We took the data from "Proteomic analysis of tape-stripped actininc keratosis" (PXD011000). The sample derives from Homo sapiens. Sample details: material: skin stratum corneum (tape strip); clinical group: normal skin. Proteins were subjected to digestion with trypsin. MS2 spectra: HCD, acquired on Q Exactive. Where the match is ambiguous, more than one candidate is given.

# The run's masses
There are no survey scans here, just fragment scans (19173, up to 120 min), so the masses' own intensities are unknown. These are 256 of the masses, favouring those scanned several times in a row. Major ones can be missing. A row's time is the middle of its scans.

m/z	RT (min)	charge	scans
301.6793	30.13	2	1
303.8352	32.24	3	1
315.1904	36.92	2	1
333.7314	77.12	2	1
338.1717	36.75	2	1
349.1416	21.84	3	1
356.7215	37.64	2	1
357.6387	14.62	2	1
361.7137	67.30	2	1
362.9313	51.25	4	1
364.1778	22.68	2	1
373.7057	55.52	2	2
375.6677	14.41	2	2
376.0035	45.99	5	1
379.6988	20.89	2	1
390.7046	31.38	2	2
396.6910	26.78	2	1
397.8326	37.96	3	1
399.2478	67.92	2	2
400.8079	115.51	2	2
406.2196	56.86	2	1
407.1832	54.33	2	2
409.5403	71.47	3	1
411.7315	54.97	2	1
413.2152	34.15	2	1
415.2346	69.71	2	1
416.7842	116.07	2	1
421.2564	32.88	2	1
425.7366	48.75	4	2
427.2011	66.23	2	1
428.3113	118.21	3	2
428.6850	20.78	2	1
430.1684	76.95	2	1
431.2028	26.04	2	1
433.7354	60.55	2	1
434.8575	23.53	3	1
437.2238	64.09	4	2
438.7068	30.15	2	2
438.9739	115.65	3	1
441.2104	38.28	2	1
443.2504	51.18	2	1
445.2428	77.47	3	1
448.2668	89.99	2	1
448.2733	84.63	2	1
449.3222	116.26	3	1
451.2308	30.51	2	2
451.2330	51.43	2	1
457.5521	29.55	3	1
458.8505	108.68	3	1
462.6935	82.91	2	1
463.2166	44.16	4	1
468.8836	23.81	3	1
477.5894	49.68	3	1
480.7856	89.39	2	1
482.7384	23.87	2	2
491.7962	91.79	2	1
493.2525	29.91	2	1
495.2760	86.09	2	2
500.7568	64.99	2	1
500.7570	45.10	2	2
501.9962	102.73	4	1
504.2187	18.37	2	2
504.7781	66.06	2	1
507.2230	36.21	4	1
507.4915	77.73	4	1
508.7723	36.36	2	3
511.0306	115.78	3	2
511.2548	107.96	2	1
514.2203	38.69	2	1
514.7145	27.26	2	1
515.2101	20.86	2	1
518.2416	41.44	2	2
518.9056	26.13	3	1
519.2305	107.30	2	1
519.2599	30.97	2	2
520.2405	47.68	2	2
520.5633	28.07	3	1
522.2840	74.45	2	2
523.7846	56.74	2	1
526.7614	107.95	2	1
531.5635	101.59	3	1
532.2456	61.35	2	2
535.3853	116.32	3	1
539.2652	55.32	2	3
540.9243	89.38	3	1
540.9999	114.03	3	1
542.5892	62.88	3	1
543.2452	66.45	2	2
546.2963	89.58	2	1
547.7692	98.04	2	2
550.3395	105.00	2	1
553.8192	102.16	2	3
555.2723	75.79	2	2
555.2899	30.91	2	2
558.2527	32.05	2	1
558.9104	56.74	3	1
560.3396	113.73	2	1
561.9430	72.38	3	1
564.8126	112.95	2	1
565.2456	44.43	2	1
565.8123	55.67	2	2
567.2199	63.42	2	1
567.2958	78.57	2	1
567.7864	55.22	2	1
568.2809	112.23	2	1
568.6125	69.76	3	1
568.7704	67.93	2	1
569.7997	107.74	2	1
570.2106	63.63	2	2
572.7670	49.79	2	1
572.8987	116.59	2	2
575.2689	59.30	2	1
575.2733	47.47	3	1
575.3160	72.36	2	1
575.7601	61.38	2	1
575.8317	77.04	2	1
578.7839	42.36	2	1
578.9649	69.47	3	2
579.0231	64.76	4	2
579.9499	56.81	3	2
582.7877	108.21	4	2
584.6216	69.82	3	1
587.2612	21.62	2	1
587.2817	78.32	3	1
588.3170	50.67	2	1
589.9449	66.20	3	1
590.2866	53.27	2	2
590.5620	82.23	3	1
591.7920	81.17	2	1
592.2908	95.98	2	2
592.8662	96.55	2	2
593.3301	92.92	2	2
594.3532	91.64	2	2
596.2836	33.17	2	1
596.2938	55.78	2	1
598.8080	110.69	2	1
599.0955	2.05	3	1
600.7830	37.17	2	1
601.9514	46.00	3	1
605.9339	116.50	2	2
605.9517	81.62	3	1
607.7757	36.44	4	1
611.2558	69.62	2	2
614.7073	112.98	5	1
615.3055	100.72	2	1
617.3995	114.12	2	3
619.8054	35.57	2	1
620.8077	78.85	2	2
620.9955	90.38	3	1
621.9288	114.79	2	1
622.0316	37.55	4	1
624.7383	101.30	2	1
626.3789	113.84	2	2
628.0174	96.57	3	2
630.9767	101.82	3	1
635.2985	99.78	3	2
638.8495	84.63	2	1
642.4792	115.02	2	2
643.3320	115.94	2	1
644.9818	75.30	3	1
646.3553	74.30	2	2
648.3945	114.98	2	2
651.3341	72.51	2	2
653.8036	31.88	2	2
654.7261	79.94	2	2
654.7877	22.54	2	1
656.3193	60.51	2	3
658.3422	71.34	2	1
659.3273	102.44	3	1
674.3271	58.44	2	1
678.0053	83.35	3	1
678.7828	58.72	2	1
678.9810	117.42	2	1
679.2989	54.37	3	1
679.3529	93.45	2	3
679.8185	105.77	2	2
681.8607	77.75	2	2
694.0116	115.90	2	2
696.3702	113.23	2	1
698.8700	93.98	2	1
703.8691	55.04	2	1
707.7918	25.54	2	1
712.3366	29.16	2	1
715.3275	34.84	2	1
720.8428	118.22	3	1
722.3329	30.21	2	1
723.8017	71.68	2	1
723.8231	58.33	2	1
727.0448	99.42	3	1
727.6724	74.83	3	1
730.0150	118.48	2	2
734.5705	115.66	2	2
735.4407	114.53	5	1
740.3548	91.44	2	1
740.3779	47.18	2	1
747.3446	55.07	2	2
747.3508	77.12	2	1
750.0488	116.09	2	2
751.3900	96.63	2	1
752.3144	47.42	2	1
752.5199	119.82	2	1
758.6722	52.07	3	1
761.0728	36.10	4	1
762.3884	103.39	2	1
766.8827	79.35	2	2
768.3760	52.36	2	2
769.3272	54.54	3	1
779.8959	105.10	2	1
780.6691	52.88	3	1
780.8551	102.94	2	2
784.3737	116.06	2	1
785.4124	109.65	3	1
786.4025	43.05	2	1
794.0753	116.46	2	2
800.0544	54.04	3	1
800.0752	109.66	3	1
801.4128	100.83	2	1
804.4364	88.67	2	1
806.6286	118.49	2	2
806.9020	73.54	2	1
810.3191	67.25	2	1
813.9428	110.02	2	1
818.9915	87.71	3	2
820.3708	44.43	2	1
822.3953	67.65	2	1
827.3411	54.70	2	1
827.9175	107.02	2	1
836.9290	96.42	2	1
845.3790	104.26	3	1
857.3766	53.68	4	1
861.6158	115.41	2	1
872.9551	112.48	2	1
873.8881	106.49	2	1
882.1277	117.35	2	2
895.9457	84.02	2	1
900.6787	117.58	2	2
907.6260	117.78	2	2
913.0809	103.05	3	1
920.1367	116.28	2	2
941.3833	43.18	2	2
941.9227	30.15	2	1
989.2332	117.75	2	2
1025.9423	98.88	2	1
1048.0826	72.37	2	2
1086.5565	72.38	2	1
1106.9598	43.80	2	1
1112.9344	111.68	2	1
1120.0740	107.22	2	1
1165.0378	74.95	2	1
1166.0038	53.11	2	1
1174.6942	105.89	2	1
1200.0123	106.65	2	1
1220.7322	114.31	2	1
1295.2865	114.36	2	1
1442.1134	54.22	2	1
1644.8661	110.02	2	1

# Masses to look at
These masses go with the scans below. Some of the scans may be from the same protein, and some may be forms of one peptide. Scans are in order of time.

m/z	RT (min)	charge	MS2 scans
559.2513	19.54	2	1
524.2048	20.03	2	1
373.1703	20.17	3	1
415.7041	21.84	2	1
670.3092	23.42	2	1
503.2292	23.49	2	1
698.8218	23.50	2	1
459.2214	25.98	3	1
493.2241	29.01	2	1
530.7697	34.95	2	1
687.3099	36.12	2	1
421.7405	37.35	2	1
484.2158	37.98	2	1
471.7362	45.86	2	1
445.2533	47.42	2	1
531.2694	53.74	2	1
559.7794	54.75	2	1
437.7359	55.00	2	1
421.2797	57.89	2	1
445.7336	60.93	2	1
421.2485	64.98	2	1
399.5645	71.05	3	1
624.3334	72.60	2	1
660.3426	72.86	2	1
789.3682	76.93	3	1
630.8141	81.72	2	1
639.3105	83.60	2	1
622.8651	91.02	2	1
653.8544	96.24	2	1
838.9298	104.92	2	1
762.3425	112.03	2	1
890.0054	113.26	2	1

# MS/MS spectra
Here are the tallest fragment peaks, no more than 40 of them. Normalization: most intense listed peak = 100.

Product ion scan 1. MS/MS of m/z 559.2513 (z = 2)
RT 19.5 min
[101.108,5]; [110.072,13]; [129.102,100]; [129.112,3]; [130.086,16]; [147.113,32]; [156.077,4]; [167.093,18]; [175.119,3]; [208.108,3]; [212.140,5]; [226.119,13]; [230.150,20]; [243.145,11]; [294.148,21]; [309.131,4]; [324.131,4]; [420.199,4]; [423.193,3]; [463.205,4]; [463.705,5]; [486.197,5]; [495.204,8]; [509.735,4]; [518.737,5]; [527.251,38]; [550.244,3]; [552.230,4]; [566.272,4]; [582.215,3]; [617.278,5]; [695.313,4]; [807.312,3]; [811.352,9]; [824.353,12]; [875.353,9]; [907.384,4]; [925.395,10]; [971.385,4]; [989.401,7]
What each peak is: 147.113 [y1], 294.148 [y2], 423.193 [y3], 552.230 [y4], 875.353 [y6], 989.401 [y7], 495.204 [y7²⁺], 243.145 [b2], 566.272 [b4], 695.313 [b5], 824.353 [b6], 971.385 [b7], 486.197 [b7²⁺], 129.102 [y1-H2O], 130.086 [y1-NH3], 230.150 [y2-CH4SO], 617.278 [y5-CH4SO], 463.205 [y7-CH4SO²⁺], 226.119 [b2-NH3], 420.199 [b3-NH3], 101.108 [a1], 527.251 [parent-CH4SO²⁺], 550.244 [parent-H2O²⁺], 309.131 [internal NH[Carbamidomethyl]], 324.131 [internal H[Carbamidomethyl]E], 582.215 [internal H[Carbamidomethyl]EEE], 110.072 [H immonium], 463.705 [y7-CH4SO²⁺ 13C]
Match: KNH[Carbamidomethyl]EEEM[Oxidation]K, 70%
From: Keratin, type I cytoskeletal 10 (KRT10, P13645) (or a close relative), if the peptide is right

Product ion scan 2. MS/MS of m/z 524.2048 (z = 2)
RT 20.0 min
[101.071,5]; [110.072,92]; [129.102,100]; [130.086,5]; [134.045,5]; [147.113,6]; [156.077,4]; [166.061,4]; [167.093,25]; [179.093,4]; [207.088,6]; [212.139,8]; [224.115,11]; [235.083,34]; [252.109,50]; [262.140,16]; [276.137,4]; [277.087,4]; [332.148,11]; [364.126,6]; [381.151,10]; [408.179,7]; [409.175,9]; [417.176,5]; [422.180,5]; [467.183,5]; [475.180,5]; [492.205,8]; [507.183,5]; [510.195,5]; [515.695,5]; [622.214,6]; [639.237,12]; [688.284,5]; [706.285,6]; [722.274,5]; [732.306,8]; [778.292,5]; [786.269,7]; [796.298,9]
What each peak is: 134.045 [y1], 262.140 [y2], 409.175 [y3], 796.298 [y6], 467.183 [y7²⁺], 252.109 [b2], 381.151 [b3], 510.195 [b4], 639.237 [b5], 786.269 [b6], 732.306 [y6-CH4SO], 778.292 [y6-H2O], 235.083 [b2-NH3], 364.126 [b3-NH3], 622.214 [b5-NH3], 722.274 [b6-CH4SO], 224.115 [a2], 492.205 [parent-CH4SO²⁺], 515.695 [parent-NH3²⁺], 276.137 [internal M[Oxidation]K], 277.087 [internal EM[Oxidation]], 110.072 [H immonium]
Match: NHEEEM[Oxidation]KD, 99%
From: Keratin, type I cytoskeletal 10 (KRT10, P13645) (or a close relative)

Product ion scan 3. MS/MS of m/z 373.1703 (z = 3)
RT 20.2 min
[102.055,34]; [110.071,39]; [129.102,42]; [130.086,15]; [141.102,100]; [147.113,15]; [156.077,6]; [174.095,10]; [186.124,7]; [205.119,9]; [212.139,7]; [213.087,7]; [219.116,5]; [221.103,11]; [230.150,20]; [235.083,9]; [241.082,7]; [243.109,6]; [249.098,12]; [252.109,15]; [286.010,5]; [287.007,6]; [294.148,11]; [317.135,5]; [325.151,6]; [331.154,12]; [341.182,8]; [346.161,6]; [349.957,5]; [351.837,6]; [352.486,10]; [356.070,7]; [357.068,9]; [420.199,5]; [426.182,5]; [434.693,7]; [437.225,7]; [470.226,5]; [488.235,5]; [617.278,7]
What each peak is: 147.113 [y1], 294.148 [y2], 186.124 [b1], 437.225 [b3], 219.116 [b3²⁺], 129.102 [y1-H2O], 130.086 [y1-NH3], 230.150 [y2-CH4SO], 488.235 [y4-CH4SO], 617.278 [y5-CH4SO], 420.199 [b3-NH3], 351.837 [parent-CH4SO³⁺], 102.055 [E immonium], 110.071 [H immonium]
Match: [Carbamidomethyl]-KNHEEEM[Oxidation]K, 80%; or KNH[Carbamidomethyl]EEEM[Oxidation]K, 5%
The site of the modification is ambiguous.
From: Keratin, type I cytoskeletal 10 (KRT10, P13645) (or a close relative)

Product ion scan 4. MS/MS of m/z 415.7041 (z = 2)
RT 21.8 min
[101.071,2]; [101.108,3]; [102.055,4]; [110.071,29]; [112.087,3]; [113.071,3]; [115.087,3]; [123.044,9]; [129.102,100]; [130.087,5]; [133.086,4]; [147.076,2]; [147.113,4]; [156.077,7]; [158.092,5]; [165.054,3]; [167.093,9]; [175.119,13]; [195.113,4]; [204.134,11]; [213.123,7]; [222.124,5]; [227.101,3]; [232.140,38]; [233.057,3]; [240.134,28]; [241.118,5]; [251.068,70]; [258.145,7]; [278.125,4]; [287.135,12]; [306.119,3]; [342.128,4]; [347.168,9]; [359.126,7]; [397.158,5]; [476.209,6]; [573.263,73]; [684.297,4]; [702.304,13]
What each peak is: 175.119 [y1], 232.140 [y2], 347.168 [y3], 476.209 [y4], 573.263 [y5], 287.135 [y5²⁺], 702.304 [y6], 258.145 [b2], 158.092 [y1-NH3], 684.297 [y6-H2O], 240.134 [b2-H2O], 241.118 [b2-NH3], 101.108 [a1], 227.101 [internal EP], 342.128 [internal PED], 102.055 [E immonium], 112.087 [R-NH3 immonium]
Match: KEPEDGR, 99%
From: Bleomycin hydrolase (BLMH, Q13867)

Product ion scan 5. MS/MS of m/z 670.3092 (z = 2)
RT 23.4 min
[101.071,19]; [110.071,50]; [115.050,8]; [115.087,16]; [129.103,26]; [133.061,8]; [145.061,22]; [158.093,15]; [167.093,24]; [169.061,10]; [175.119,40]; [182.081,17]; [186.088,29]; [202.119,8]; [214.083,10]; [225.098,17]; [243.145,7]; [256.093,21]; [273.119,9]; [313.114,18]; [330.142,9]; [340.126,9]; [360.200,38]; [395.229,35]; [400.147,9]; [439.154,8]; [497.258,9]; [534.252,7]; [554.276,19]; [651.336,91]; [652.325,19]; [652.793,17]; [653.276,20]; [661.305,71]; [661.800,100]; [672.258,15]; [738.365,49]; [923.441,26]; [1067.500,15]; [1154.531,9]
What each peak is: 175.119 [y1], 360.200 [y3], 497.258 [y4], 554.276 [y5], 651.336 [y6], 738.365 [y7], 923.441 [y9], 1067.500 [y11], 534.252 [y11²⁺], 1154.531 [y12], 186.088 [b2], 273.119 [b3], 330.142 [b4], 169.061 [b2-NH3], 256.093 [b3-NH3], 313.114 [b4-NH3], 400.147 [b5-NH3], 672.258 [b8-NH3], 101.071 [a1], 158.093 [a2], 661.305 [parent-H2O²⁺], 661.800 [parent-NH3²⁺], 145.061 [internal GS], 110.071 [H immonium]
Match: QGSGSGQSPGHGQR, 99%
From: Hornerin (HRNR, Q86YZ3)

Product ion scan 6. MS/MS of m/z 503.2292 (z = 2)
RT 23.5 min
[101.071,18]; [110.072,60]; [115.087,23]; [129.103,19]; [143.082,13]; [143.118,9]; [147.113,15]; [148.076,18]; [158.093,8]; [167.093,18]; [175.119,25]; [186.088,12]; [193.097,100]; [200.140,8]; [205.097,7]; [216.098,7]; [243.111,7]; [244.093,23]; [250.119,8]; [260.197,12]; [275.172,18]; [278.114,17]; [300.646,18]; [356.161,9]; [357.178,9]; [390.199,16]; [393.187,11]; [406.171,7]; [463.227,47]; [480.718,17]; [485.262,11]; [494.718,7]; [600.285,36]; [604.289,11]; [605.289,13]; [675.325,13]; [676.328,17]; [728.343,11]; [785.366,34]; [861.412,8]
What each peak is: 175.119 [y1], 463.227 [y5], 600.285 [y6], 300.646 [y6²⁺], 728.343 [y7], 785.366 [y8], 393.187 [y8²⁺], 278.114 [b2], 406.171 [b3], 158.093 [y1-NH3], 356.161 [y7-NH3²⁺], 193.097 [a1], 250.119 [a2], 494.718 [parent-NH3²⁺], 186.088 [internal GQ], 101.071 [Q immonium], 110.072 [H immonium]
Match: [Carbamidomethyl]-YGQHGSGSR, 90%
From: Hornerin (HRNR, Q86YZ3)

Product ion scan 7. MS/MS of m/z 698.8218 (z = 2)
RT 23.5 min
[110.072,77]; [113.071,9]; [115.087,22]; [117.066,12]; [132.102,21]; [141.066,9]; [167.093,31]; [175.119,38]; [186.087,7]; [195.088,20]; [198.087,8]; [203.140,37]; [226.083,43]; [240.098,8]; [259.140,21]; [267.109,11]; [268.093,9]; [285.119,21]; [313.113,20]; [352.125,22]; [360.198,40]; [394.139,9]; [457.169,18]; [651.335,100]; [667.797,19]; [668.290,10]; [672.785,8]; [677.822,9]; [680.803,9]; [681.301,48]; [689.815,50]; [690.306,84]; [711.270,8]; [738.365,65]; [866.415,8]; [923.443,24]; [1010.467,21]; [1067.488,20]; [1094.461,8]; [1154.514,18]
Against scan 5, this peptide measures about 57.03 Da heavier. The peaks in common include that scan's y1, y3, y6, y7, y9, y11 and y12.
What each peak is: 175.119 [y1], 360.198 [y3], 651.335 [y6], 738.365 [y7], 866.415 [y8], 923.443 [y9], 1010.467 [y10], 1067.488 [y11], 1154.514 [y12], 186.087 [b1], 1094.461 [b12], 226.083 [b2-NH3], 313.113 [b3-NH3], 457.169 [b5-NH3], 689.815 [parent-H2O²⁺], 690.306 [parent-NH3²⁺], 167.093 [internal GH-CO], 195.088 [internal GH], 110.072 [H immonium]
Match: [Carbamidomethyl]-QGSGSGQSPGHGQR, 70%
From: Hornerin (HRNR, Q86YZ3), if the peptide is right

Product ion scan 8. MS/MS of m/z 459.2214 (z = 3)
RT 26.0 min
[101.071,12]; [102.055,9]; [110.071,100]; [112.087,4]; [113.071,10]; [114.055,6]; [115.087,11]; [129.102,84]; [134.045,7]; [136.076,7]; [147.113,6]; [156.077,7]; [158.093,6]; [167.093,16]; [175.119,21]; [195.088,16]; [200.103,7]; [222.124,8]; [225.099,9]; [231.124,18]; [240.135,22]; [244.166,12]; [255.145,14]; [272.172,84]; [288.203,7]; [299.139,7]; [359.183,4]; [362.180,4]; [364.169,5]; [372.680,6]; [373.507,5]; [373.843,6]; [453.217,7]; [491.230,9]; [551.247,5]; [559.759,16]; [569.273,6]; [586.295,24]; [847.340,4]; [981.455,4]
What each peak is: 175.119 [y1], 272.172 [y2], 586.295 [y5], 362.180 [y6²⁺], 981.455 [y9], 491.230 [y9²⁺], 559.759 [y10²⁺], 373.507 [y10³⁺], 158.093 [y1-NH3], 255.145 [y2-NH3], 569.273 [y5-NH3], 551.247 [y10-NH3²⁺], 240.135 [b2-H2O], 102.055 [a1], 453.217 [parent-H2O³⁺], 167.093 [internal HG-CO], 195.088 [internal HG], 225.099 [internal SH], 101.071 [Q immonium], 110.071 [H immonium], 112.087 [R-NH3 immonium], 373.843 [y10³⁺ 13C]
Match: EKHGNSHQGEPR, 99%
From: Keratin, type I cytoskeletal 10 (KRT10, P13645) (or a close relative)

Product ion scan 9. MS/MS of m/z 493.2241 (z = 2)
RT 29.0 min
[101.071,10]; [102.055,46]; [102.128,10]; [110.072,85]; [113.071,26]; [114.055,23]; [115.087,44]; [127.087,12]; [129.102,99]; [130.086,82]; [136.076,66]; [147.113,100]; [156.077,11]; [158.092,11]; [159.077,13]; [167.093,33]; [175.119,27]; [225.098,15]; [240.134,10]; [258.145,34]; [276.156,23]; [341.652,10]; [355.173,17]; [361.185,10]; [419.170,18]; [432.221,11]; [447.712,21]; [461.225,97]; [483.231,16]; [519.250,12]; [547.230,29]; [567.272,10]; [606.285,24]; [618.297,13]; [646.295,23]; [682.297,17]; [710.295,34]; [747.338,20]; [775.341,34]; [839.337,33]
What each peak is: 147.113 [y1], 276.156 [y2], 567.272 [y4], 682.297 [y5], 341.652 [y5²⁺], 419.170 [b3], 547.230 [b4], 710.295 [b5], 839.337 [b6], 129.102 [y1-H2O], 130.086 [y1-NH3], 258.145 [y2-H2O], 355.173 [b3-CH4SO], 483.231 [b4-CH4SO], 646.295 [b5-CH4SO], 775.341 [b6-CH4SO], 461.225 [parent-CH4SO²⁺], 101.071 [Q immonium], 102.055 [E immonium], 136.076 [Y immonium]
Match: M[Oxidation]RDQYEK, 99%
From: Keratin, type I cytoskeletal 14 (KRT14, P02533) (or a close relative)

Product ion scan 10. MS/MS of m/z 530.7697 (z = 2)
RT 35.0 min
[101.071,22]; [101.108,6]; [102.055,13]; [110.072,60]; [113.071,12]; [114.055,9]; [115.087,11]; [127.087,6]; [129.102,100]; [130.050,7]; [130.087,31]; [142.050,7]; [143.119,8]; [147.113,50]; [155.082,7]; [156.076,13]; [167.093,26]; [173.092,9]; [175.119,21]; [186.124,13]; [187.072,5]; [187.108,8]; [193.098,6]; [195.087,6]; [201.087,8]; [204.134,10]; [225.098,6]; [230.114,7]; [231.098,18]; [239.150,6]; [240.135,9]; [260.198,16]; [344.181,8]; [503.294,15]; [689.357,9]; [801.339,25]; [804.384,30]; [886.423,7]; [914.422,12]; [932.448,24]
What each peak is: 147.113 [y1], 260.198 [y2], 689.357 [y6], 804.384 [y7], 932.448 [y8], 801.339 [b7], 914.422 [b8], 129.102 [y1-H2O], 130.087 [y1-NH3], 239.150 [b2-H2O], 240.135 [b2-NH3], 101.108 [a1], 101.071 [Q immonium], 102.055 [E immonium]
Match: KQDENEGIK, 99%
From: Centrosomal protein of 70 kDa (CEP70, Q8NHQ1)

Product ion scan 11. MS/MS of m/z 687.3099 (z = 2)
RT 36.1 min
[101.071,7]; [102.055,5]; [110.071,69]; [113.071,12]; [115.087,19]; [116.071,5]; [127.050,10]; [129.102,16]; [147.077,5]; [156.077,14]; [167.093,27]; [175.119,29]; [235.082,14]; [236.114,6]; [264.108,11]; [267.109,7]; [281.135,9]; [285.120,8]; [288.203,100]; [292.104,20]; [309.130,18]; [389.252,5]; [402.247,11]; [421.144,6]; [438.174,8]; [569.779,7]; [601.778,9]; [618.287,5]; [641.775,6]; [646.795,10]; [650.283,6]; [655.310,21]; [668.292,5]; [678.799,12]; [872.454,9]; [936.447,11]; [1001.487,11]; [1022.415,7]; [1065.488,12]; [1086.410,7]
What each peak is: 175.119 [y1], 288.203 [y2], 936.447 [y7], 1065.488 [y8], 601.778 [y9²⁺], 309.130 [b2], 438.174 [b3], 1086.410 [b8], 872.454 [y7-CH4SO], 1001.487 [y8-CH4SO], 569.779 [y9-CH4SO²⁺], 292.104 [b2-NH3], 421.144 [b3-NH3], 1022.415 [b8-CH4SO], 281.135 [a2], 655.310 [parent-CH4SO²⁺], 678.799 [parent-NH3²⁺], 267.109 [internal HE], 102.055 [E immonium], 110.071 [H immonium]
Match: [Carbamidomethyl]-NHEEEM[Oxidation]KDLR, 35%
From: Keratin, type I cytoskeletal 10 (KRT10, P13645) (or a close relative), if the peptide is right

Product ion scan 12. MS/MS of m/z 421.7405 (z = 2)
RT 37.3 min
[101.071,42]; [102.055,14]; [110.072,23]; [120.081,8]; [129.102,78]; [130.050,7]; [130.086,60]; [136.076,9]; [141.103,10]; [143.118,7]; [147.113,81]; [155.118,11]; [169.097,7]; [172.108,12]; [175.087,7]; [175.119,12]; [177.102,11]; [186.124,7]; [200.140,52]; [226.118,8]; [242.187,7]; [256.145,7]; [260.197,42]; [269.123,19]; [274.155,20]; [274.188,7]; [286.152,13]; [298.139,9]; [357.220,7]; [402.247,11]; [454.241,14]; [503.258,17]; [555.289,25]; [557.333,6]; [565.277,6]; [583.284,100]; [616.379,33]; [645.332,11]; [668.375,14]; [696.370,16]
What each peak is: 147.113 [y1], 260.197 [y2], 557.333 [y5], 357.220 [y6²⁺], 286.152 [b2], 454.241 [b4], 583.284 [b5], 696.370 [b6], 129.102 [y1-H2O], 130.086 [y1-NH3], 242.187 [y2-H2O], 269.123 [b2-NH3], 565.277 [b5-H2O], 102.055 [a1], 555.289 [a5], 668.375 [a6], 141.103 [internal PA-CO], 169.097 [internal PA], 298.139 [internal PAE]
Match: Q[Deamidated]RPAEIK, 99%
From: Keratin, type I cytoskeletal 14 (KRT14, P02533) (or a close relative)

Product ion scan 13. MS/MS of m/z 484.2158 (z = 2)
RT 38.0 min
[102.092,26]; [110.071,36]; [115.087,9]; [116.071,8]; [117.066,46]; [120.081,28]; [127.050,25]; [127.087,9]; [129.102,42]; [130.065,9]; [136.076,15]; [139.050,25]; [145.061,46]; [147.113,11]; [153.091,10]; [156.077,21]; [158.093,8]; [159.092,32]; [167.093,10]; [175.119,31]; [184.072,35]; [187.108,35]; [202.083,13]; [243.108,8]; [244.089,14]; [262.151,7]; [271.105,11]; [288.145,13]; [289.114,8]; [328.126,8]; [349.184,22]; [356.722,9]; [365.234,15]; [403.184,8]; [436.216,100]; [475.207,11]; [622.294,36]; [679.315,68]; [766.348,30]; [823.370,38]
What each peak is: 175.119 [y1], 262.151 [y2], 349.184 [y3], 436.216 [y4], 622.294 [y5], 679.315 [y6], 766.348 [y7], 823.370 [y8], 145.061 [b1], 202.083 [b2], 289.114 [b3], 158.093 [y1-NH3], 403.184 [y8-H2O²⁺], 184.072 [b2-H2O], 271.105 [b3-H2O], 328.126 [b4-H2O], 117.066 [a1], 475.207 [parent-H2O²⁺], 159.092 [W immonium]
Match: [Carbamidomethyl]-SGSGWSSSR, 90%
From: Hornerin (HRNR, Q86YZ3)

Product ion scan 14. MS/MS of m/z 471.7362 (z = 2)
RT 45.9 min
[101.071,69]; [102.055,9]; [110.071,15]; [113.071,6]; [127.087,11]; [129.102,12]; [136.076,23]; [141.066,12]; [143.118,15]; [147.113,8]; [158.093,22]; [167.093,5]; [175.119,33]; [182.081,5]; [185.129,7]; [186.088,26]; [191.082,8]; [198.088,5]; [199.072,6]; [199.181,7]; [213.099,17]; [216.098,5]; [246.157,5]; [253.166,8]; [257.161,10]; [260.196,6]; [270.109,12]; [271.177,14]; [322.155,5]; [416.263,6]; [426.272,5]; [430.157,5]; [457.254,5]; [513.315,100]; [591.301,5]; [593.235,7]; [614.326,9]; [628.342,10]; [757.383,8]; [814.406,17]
What each peak is: 175.119 [y1], 416.263 [y3], 513.315 [y4], 257.161 [y4²⁺], 628.342 [y5], 757.383 [y6], 186.088 [b1], 430.157 [b3], 158.093 [a1], 101.071 [Q immonium], 102.055 [E immonium]
Match: [Carbamidomethyl]-QEDPLQR, 85%
From: SRC kinase signaling inhibitor 1 (SRCIN1, Q9C0H9)

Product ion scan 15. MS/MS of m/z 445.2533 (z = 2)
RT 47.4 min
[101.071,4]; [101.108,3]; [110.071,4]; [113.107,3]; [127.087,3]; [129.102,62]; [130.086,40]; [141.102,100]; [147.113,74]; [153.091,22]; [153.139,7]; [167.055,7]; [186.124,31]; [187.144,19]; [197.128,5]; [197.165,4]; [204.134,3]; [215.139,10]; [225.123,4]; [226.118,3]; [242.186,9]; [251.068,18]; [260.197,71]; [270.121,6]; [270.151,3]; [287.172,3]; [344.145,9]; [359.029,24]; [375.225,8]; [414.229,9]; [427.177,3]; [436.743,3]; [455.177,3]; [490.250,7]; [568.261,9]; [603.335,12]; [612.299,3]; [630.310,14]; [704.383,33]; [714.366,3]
What each peak is: 147.113 [y1], 260.197 [y2], 375.225 [y3], 490.250 [y4], 603.335 [y5], 704.383 [y6], 186.124 [b1], 287.172 [b2], 630.310 [b5], 129.102 [y1-H2O], 130.086 [y1-NH3], 242.186 [y2-H2O], 612.299 [b5-H2O], 436.743 [parent-NH3²⁺], 187.144 [internal TI-CO], 197.128 [internal TI-H2O], 215.139 [internal TI], 344.145 [internal IDD], 101.108 [K immonium]
Match: [Carbamidomethyl]-KTIDDLK, 90%
From: Keratin, type I cytoskeletal 10 (KRT10, P13645) (or a close relative)

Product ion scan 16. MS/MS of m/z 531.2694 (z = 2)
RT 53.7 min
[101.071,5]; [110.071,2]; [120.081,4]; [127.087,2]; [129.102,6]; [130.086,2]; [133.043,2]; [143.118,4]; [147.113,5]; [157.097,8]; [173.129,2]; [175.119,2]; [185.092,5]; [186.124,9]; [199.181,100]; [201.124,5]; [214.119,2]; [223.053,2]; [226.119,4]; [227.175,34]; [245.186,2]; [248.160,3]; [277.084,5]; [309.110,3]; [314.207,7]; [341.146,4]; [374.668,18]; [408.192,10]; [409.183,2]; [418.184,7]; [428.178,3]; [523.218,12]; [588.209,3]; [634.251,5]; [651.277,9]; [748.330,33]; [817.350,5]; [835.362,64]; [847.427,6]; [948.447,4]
What each peak is: 147.113 [y1], 248.160 [y2], 408.192 [y3], 523.218 [y4], 651.277 [y5], 748.330 [y6], 374.668 [y6²⁺], 835.362 [y7], 418.184 [y7²⁺], 948.447 [y8], 227.175 [b2], 314.207 [b3], 129.102 [y1-H2O], 130.086 [y1-NH3], 634.251 [y5-NH3], 817.350 [y7-H2O], 409.183 [y7-H2O²⁺], 199.181 [a2], 157.097 [internal SP-CO], 173.129 [internal IS-CO], 185.092 [internal SP], 201.124 [internal IS], 226.119 [internal PQ], 341.146 [internal PQD], 428.178 [internal SPQD], 101.071 [Q immonium], 133.043 [C(cam) immonium]
Match: LISPQDC[Carbamidomethyl]TK, 99%
From: Kallikrein-7 (KLK7, P49862)

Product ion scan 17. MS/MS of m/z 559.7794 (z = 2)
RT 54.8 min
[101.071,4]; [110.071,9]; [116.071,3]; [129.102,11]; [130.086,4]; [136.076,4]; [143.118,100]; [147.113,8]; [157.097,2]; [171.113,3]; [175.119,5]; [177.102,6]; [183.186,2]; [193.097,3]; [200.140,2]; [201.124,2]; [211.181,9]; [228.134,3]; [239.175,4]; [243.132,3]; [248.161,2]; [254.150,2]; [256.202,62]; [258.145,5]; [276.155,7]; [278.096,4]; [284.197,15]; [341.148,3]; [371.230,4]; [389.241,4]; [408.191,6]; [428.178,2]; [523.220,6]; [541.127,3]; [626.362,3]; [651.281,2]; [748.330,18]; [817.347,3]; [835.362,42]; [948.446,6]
Compared with scan 16, this peptide measures about 57.02 Da heavier. Shared peaks include scan 16's y1, y2, y3, y4, y5, y6, y7 and y8. Shifted by that mass: scan 16's b2 to 284.197, b3 to 371.230.
What each peak is: 147.113 [y1], 248.161 [y2], 408.191 [y3], 523.220 [y4], 651.281 [y5], 748.330 [y6], 835.362 [y7], 948.446 [y8], 171.113 [b1], 284.197 [b2], 371.230 [b3], 129.102 [y1-H2O], 130.086 [y1-NH3], 817.347 [y7-H2O], 143.118 [a1], 256.202 [a2], 201.124 [internal IS], 341.148 [internal PQD], 428.178 [internal SPQD], 101.071 [Q immonium]
Match: [Carbamidomethyl]-LISPQDC[Carbamidomethyl]TK, 85%
From: Kallikrein-7 (KLK7, P49862)

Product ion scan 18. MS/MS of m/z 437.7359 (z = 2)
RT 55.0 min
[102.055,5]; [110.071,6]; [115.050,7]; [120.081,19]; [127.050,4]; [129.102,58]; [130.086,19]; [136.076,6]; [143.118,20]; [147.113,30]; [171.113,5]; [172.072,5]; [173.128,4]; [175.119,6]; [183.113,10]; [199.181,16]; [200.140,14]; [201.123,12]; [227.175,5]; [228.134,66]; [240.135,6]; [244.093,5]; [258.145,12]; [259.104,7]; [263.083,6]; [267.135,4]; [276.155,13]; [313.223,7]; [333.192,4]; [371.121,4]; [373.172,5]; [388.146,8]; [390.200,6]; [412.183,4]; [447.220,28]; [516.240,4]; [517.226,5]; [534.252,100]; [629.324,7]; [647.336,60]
What each peak is: 147.113 [y1], 276.155 [y2], 390.200 [y3], 447.220 [y4], 534.252 [y5], 647.336 [y6], 115.050 [b1], 228.134 [b2], 129.102 [y1-H2O], 130.086 [y1-NH3], 258.145 [y2-H2O], 373.172 [y3-NH3], 516.240 [y5-H2O], 517.226 [y5-NH3], 629.324 [y6-H2O], 200.140 [a2], 313.223 [a3], 172.072 [internal GN], 173.128 [internal LS-CO], 183.113 [internal LS-H2O], 199.181 [internal LL-CO], 201.123 [internal LS], 227.175 [internal LL], 244.093 [internal NE], 259.104 [internal SGN], 388.146 [internal SGNE], 102.055 [E immonium]
Match: [Carbamidomethyl]-GLLSGNEK, 90%
From: Keratin, type I cytoskeletal 10 (KRT10, P13645) (or a close relative)

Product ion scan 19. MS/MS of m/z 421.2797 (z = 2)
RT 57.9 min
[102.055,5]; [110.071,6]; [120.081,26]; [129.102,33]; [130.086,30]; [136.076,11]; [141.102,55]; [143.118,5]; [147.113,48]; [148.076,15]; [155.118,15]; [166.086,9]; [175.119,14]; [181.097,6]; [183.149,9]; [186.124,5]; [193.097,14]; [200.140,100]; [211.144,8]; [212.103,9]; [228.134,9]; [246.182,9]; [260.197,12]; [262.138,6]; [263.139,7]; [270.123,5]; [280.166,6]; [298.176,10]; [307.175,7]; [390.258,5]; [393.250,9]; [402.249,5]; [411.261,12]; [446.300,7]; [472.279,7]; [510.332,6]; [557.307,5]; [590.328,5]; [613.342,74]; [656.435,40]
What each peak is: 147.113 [y1], 246.182 [y2], 446.300 [y4], 656.435 [y6], 186.124 [b1], 129.102 [y1-H2O], 130.086 [y1-NH3], 280.166 [internal PIS-H2O], 298.176 [internal PIS], 411.261 [internal PISI], 510.332 [internal PISIV]
Match: [Carbamidomethyl]-KPISIVK, 45%; or [Carbamidomethyl]-KPLSLVK, 45%
I/L variants: identical fragment masses.
From: Centrosomal protein of 70 kDa (CEP70, Q8NHQ1) (or a close relative)

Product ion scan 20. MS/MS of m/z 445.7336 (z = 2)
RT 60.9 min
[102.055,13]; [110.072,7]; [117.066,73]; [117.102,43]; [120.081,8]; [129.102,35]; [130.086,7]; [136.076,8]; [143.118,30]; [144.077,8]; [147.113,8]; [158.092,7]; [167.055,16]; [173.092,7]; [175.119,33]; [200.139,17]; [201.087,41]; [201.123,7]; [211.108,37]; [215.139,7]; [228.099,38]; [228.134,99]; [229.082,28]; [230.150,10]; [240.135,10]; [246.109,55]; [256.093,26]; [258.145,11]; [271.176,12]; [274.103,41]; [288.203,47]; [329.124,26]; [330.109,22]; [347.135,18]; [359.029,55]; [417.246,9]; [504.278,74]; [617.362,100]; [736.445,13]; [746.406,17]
What each peak is: 175.119 [y1], 288.203 [y2], 417.246 [y3], 504.278 [y4], 617.362 [y5], 746.406 [y6], 274.103 [b2], 158.092 [y1-NH3], 271.176 [y2-NH3], 256.093 [b2-H2O], 117.066 [a1], 246.109 [a2], 201.123 [internal IS], 102.055 [E immonium]
Match: [Carbamidomethyl]-SEISELR, 85%
From: Keratin, type I cytoskeletal 14 (KRT14, P02533) (or a close relative)

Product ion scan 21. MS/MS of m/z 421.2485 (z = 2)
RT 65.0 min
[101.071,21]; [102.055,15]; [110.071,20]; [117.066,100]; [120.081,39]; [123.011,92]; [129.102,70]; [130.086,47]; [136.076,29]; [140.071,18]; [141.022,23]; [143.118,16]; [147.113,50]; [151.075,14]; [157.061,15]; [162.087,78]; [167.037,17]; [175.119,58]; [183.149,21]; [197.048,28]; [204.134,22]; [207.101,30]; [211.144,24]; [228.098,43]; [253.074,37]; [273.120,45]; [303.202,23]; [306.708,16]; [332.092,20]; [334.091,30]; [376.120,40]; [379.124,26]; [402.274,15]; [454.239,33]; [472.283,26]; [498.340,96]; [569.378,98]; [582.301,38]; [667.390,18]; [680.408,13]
What each peak is: 175.119 [y1], 498.340 [y4], 569.378 [y5], 273.120 [b2], 680.408 [y6-NH3], 117.066 [a1], 101.071 [Q immonium]
Match: [Carbamidomethyl]-SQAPLLR, 35%
From: Heme oxygenase 1 (HMOX1, P09601), if the peptide is right

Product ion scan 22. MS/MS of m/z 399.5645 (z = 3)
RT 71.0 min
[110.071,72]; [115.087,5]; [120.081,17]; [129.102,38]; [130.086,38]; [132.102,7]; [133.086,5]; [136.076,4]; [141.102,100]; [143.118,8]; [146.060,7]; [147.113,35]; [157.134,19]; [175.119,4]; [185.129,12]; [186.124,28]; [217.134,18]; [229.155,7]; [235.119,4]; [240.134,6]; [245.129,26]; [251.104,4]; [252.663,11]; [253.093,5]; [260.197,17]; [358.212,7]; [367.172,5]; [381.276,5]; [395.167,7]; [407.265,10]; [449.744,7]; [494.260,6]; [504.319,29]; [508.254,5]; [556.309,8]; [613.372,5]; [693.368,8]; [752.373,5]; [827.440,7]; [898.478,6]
What each peak is: 147.113 [y1], 260.197 [y2], 407.265 [y3], 504.319 [y4], 252.663 [y4²⁺], 827.440 [y7], 898.478 [y8], 449.744 [y8²⁺], 186.124 [b1], 556.309 [b5], 693.368 [b6], 129.102 [y1-H2O], 130.086 [y1-NH3], 141.102 [b2-H2O²⁺], 157.134 [internal LA-CO], 185.129 [internal LA], 217.134 [internal PF-CO], 235.119 [internal HP], 245.129 [internal PF], 253.093 [internal DH], 358.212 [internal PFL], 395.167 [internal AADH], 110.071 [H immonium], 120.081 [F immonium]
Match: [Carbamidomethyl]-KLAADHPFLK, 85%
From: Gasdermin-A (GSDMA, Q96QA5)

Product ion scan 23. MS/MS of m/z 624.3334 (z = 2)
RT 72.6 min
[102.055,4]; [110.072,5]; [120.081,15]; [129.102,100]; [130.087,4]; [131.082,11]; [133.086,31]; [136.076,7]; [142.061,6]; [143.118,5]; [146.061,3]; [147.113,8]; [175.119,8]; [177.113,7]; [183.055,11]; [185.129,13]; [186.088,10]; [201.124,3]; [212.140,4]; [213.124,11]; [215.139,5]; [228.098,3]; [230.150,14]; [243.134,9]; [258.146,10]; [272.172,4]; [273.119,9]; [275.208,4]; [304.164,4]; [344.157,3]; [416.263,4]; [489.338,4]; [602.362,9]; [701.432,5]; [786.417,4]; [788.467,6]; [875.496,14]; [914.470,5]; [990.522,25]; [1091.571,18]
What each peak is: 175.119 [y1], 416.263 [y3], 602.362 [y5], 701.432 [y6], 788.467 [y7], 875.496 [y8], 990.522 [y9], 1091.571 [y10], 258.146 [b2], 129.102 [a1], 230.150 [a2]
Match: [Carbamidomethyl]-VTDSSVSVQLR, 85%
From: F-box only protein 50 (NCCRP1, Q6ZVX7)

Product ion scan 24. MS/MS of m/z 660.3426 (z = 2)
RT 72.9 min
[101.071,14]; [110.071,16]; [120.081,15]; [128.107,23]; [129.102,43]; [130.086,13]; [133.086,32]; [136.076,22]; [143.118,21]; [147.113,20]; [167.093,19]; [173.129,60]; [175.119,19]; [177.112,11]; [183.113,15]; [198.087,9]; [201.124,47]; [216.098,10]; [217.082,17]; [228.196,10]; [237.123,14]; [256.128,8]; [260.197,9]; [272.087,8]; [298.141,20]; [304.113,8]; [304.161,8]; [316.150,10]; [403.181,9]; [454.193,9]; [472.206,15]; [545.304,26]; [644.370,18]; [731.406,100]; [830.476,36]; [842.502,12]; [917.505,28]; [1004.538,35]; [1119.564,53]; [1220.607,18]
What each peak is: 304.161 [y2], 545.304 [y4], 644.370 [y5], 731.406 [y6], 830.476 [y7], 917.505 [y8], 1004.538 [y9], 1119.564 [y10], 1220.607 [y11], 201.124 [b2], 316.150 [b3], 403.181 [b4], 183.113 [b2-H2O], 298.141 [b3-H2O], 472.206 [b5-H2O], 173.129 [a2], 217.082 [internal TD], 304.113 [internal TDS], 101.071 [Q immonium]
Match: VTDSSVSVQLRE, 99%
From: F-box only protein 50 (NCCRP1, Q6ZVX7)

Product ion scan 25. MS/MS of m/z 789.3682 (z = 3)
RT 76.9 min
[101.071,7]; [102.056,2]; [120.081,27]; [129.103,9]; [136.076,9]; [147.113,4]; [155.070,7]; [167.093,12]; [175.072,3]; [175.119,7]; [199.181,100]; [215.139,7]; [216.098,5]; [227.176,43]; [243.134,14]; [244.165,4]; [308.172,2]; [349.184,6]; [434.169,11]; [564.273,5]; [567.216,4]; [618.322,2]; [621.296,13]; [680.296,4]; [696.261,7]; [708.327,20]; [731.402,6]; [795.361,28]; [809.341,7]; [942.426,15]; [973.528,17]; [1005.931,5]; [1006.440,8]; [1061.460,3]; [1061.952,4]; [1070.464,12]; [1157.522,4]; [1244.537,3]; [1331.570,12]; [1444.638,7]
What each peak is: 175.119 [y1], 349.184 [y3], 564.273 [y5], 621.296 [y6], 708.327 [y7], 795.361 [y8], 942.426 [y9], 1157.522 [y11], 1244.537 [y12], 1331.570 [y13], 1005.931 [y19²⁺], 1070.464 [y20²⁺], 227.176 [b2], 1061.460 [y20-H2O²⁺], 1061.952 [y20-NH3²⁺], 199.181 [a2], 175.072 [internal SS], 215.139 [internal LE-CO], 216.098 [internal SQ], 243.134 [internal LE], 308.172 [internal H[Carbamidomethyl]L], 101.071 [Q immonium], 102.056 [E immonium], 120.081 [F immonium], 1006.440 [y19²⁺ 13C]
Match: LLEGEDAH[Carbamidomethyl]LSSSQFSSGSQSSR, 50%; or LLEGE[Carbamidomethyl]DAHLSSSQFSSGSQSSR, 15%; or LLEGED[Carbamidomethyl]AHLSSSQFSSGSQSSR, 5%
The site of the modification is ambiguous.
From: Keratin, type I cytoskeletal 14 (KRT14, P02533) (or a close relative), if the peptide is right

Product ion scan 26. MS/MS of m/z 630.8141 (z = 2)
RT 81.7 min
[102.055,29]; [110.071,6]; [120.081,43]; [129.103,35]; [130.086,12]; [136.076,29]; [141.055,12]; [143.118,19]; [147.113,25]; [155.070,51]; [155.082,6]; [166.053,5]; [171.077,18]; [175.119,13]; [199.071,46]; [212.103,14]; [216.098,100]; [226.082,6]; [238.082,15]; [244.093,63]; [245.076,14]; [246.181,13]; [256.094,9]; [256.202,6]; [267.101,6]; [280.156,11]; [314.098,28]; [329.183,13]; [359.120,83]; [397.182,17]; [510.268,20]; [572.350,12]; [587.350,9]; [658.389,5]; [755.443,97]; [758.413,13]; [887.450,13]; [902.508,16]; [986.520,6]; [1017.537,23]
What each peak is: 147.113 [y1], 246.181 [y2], 587.350 [y5], 658.389 [y6], 755.443 [y7], 902.508 [y8], 1017.537 [y9], 244.093 [b2], 359.120 [b3], 129.103 [y1-H2O], 130.086 [y1-NH3], 226.082 [b2-H2O], 216.098 [a2], 245.076 [internal ED], 397.182 [internal PANN], 510.268 [internal PANNI], 102.055 [E immonium], 120.081 [F immonium]
Match: [Carbamidomethyl]-GEDFPANNIVK, 55%; or GE[Carbamidomethyl]DFPANNIVK, 15%
The site of the modification is ambiguous.
From: Translocon-associated protein subunit alpha (SSR1, P43307), if the peptide is right

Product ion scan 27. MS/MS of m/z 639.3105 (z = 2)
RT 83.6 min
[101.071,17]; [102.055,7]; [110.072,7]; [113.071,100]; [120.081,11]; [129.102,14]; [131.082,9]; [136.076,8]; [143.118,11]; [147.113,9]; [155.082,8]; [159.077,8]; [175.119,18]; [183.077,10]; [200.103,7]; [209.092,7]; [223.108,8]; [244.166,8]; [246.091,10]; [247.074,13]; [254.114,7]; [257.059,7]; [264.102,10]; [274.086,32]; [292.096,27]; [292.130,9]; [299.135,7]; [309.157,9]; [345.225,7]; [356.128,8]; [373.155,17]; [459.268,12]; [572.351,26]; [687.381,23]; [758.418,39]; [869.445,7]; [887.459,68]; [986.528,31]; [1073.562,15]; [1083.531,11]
What each peak is: 175.119 [y1], 345.225 [y3], 459.268 [y4], 572.351 [y5], 687.381 [y6], 758.418 [y7], 887.459 [y8], 986.528 [y9], 1073.562 [y10], 292.096 [b2], 869.445 [y8-H2O], 274.086 [b2-H2O], 373.155 [b3-H2O], 264.102 [a2], 102.055 [E immonium]
Match: [Carbamidomethyl]-M[Oxidation]SVEADINGLR, 90%
From: Keratin, type I cytoskeletal 14 (KRT14, P02533) (or a close relative)

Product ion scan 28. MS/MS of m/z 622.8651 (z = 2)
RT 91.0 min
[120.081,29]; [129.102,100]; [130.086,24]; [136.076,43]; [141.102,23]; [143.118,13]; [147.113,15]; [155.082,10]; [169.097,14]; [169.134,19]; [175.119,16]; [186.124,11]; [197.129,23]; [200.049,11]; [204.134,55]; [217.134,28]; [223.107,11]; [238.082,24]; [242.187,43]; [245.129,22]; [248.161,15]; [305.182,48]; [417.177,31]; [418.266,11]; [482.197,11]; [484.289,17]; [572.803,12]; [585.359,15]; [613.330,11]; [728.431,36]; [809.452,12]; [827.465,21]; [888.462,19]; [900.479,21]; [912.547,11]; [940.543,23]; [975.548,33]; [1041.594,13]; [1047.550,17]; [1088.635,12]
What each peak is: nothing assigned
Match: not identified

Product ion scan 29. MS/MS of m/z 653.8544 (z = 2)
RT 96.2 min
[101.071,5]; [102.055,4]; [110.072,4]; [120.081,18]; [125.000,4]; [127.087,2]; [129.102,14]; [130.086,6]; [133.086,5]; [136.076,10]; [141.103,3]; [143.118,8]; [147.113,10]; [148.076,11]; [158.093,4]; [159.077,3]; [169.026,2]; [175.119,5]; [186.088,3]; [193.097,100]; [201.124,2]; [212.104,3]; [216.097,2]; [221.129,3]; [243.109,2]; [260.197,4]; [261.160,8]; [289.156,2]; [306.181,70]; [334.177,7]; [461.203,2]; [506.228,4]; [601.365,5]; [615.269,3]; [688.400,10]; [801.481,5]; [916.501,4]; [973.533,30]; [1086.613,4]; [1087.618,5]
What each peak is: 147.113 [y1], 260.197 [y2], 601.365 [y6], 688.400 [y7], 801.481 [y8], 916.501 [y9], 973.533 [y10], 1086.613 [y11], 334.177 [b2], 506.228 [b4], 129.102 [y1-H2O], 130.086 [y1-NH3], 193.097 [a1], 306.181 [a2], 158.093 [internal GQ-CO], 186.088 [internal GQ], 201.124 [internal LS], 243.109 [internal GGQ], 101.071 [Q immonium], 136.076 [Y immonium]
Match: [Carbamidomethyl]-YLGDLSGGQVLK, 90%
From: Heme oxygenase 1 (HMOX1, P09601)

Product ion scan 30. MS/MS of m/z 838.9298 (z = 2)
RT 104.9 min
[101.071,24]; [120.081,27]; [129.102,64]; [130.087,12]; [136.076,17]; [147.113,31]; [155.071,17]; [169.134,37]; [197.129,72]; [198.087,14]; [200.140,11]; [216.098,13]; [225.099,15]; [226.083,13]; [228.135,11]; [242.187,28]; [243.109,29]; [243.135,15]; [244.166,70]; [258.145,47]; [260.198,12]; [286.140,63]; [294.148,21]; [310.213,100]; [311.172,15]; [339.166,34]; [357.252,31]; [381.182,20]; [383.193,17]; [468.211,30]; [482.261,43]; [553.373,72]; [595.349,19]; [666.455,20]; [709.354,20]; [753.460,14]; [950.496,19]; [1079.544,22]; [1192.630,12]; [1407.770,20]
What each peak is: 147.113 [y1], 294.148 [y2], 381.182 [y3], 709.354 [y6], 950.496 [y8], 1079.544 [y9], 1192.630 [y10], 243.109 [b2], 129.102 [y1-H2O], 130.087 [y1-NH3], 225.099 [b2-H2O], 226.083 [b2-NH3], 339.166 [b3-NH3], 468.211 [b4-NH3], 101.071 [a1]
Match: QNLEIELQSQLSM[Oxidation]K, 99%
From: Keratin, type I cytoskeletal 14 (KRT14, P02533) (or a close relative)

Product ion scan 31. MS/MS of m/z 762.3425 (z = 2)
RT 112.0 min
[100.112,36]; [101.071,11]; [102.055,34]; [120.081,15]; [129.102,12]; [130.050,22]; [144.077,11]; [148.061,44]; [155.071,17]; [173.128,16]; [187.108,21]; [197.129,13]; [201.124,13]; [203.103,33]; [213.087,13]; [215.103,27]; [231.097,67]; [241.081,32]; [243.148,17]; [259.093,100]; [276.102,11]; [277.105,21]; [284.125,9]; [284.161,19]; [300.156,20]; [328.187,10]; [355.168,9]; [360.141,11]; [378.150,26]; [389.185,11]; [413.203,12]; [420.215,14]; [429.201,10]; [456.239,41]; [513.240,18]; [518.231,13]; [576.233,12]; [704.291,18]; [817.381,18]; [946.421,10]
What each peak is: 148.061 [y1], 277.105 [y2], 378.150 [y3], 300.156 [b3], 429.201 [b4], 576.233 [b5], 704.291 [b6], 817.381 [b7], 946.421 [b8], 130.050 [y1-H2O], 259.093 [y2-H2O], 360.141 [y3-H2O], 389.185 [internal M[Oxidation]QI], 518.231 [internal LEM[Oxidation]Q], 101.071 [Q immonium], 102.055 [E immonium]
Match: ADLEM[Oxidation]QIESLTEE, 99%
From: Keratin, type I cytoskeletal 10 (KRT10, P13645) (or a close relative)

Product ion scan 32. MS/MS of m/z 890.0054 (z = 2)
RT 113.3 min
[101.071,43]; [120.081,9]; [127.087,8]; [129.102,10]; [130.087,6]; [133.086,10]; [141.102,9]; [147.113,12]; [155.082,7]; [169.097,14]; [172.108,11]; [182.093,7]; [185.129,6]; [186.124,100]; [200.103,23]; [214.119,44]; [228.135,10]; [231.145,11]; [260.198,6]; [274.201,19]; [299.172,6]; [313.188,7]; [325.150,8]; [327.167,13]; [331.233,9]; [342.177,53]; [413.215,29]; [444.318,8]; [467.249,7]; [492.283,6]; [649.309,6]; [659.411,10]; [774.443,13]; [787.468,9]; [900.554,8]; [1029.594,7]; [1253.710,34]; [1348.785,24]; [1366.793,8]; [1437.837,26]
What each peak is: 147.113 [y1], 260.198 [y2], 331.233 [y3], 444.318 [y4], 659.411 [y6], 787.468 [y7], 900.554 [y8], 1029.594 [y9], 1253.710 [y11], 1366.793 [y12], 1437.837 [y13], 214.119 [b2], 342.177 [b3], 413.215 [b4], 129.102 [y1-H2O], 130.087 [y1-NH3], 1348.785 [y12-H2O], 774.443 [y14-H2O²⁺], 325.150 [b3-NH3], 186.124 [a2], 172.108 [internal QA-CO], 185.129 [internal AL], 200.103 [internal QA], 228.135 [internal VQ], 299.172 [internal VQA], 313.188 [internal QAL], 467.249 [internal LE[Dehydrated]IE], 101.071 [Q immonium]
Match: NVQALE[Dehydrated]IELQSQLALK, 85%
From: Keratin, type I cytoskeletal 10 (KRT10, P13645) (or a close relative)

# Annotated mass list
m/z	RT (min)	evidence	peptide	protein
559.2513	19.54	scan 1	KNH[Carbamidomethyl]EEEM[Oxidation]K (uncertain)	KRT10 (or a close relative), if the peptide is right
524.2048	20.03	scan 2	NHEEEM[Oxidation]KD	KRT10 (or a close relative)
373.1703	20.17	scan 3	[Carbamidomethyl]-KNHEEEM[Oxidation]K (site uncertain)	KRT10 (or a close relative)
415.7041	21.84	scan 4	KEPEDGR	BLMH
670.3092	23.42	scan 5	QGSGSGQSPGHGQR	HRNR
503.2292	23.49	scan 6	[Carbamidomethyl]-YGQHGSGSR	HRNR
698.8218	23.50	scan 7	[Carbamidomethyl]-QGSGSGQSPGHGQR (uncertain)	HRNR, if the peptide is right
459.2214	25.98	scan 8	EKHGNSHQGEPR	KRT10 (or a close relative)
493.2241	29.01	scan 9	M[Oxidation]RDQYEK	KRT14 (or a close relative)
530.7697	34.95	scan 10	KQDENEGIK	CEP70
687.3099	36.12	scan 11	[Carbamidomethyl]-NHEEEM[Oxidation]KDLR (only a guess)	KRT10 (or a close relative), if the peptide is right
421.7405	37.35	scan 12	Q[Deamidated]RPAEIK	KRT14 (or a close relative)
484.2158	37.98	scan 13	[Carbamidomethyl]-SGSGWSSSR	HRNR
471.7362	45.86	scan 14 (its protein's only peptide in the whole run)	[Carbamidomethyl]-QEDPLQR	SRCIN1 (rests on one peptide)
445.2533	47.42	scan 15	[Carbamidomethyl]-KTIDDLK	KRT10 (or a close relative)
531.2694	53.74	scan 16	LISPQDC[Carbamidomethyl]TK	KLK7
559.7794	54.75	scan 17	[Carbamidomethyl]-LISPQDC[Carbamidomethyl]TK	KLK7
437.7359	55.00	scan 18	[Carbamidomethyl]-GLLSGNEK	KRT10 (or a close relative)
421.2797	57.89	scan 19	[Carbamidomethyl]-KPISIVK (I or L uncertain)	CEP70 (or a close relative)
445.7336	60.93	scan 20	[Carbamidomethyl]-SEISELR	KRT14 (or a close relative)
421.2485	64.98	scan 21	[Carbamidomethyl]-SQAPLLR (only a guess)	HMOX1, if the peptide is right
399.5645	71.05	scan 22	[Carbamidomethyl]-KLAADHPFLK	GSDMA
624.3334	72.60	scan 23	[Carbamidomethyl]-VTDSSVSVQLR	NCCRP1
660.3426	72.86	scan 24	VTDSSVSVQLRE	NCCRP1
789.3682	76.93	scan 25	LLEGEDAH[Carbamidomethyl]LSSSQFSSGSQSSR (uncertain)	KRT14 (or a close relative), if the peptide is right
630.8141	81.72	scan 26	[Carbamidomethyl]-GEDFPANNIVK (uncertain)	SSR1, if the peptide is right
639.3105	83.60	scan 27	[Carbamidomethyl]-M[Oxidation]SVEADINGLR	KRT14 (or a close relative)
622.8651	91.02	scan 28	unknown	-
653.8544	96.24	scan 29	[Carbamidomethyl]-YLGDLSGGQVLK	HMOX1
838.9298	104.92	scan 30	QNLEIELQSQLSM[Oxidation]K	KRT14 (or a close relative)
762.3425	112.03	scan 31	ADLEM[Oxidation]QIESLTEE	KRT10 (or a close relative)
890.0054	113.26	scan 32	NVQALE[Dehydrated]IELQSQLALK	KRT10 (or a close relative)

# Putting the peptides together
- Scans 2, 3, 8, 15, 18, 31 and 32: 7 peptides of Keratin, type I cytoskeletal 10 (KRT10, P13645). These scans cover residues 140-147, 183-194, 201-207, 267-279, 285-293 and 371-386 of its 584 residues. 3 of the peptides could also come from a close relative. Scans 1 and 11 may belong here too.
- Scans 5, 6 and 13: 3 peptides of Hornerin (HRNR, Q86YZ3). These scans cover residues 283-291, 1029-1037 and 1118-1131 of its 2850 residues. Scan 7 may belong here too.
- Scans 9, 12, 20, 27 and 30: 5 peptides of Keratin, type I cytoskeletal 14 (KRT14, P02533). These scans cover residues 154-160, 212-222, 287-293, 329-335 and 339-352 of its 472 residues. 3 of the peptides could also come from a close relative. Scan 25 may belong here too.
- Scans 10 and 19: 2 peptides of Centrosomal protein of 70 kDa (CEP70, Q8NHQ1). These scans cover residues 42-48 and 428-436 of its 597 residues. 1 of the peptides could also come from a close relative.
- Scans 23 and 24: 2 peptides of F-box only protein 50 (NCCRP1, Q6ZVX7). These scans cover residues 264-275 of its 275 residues.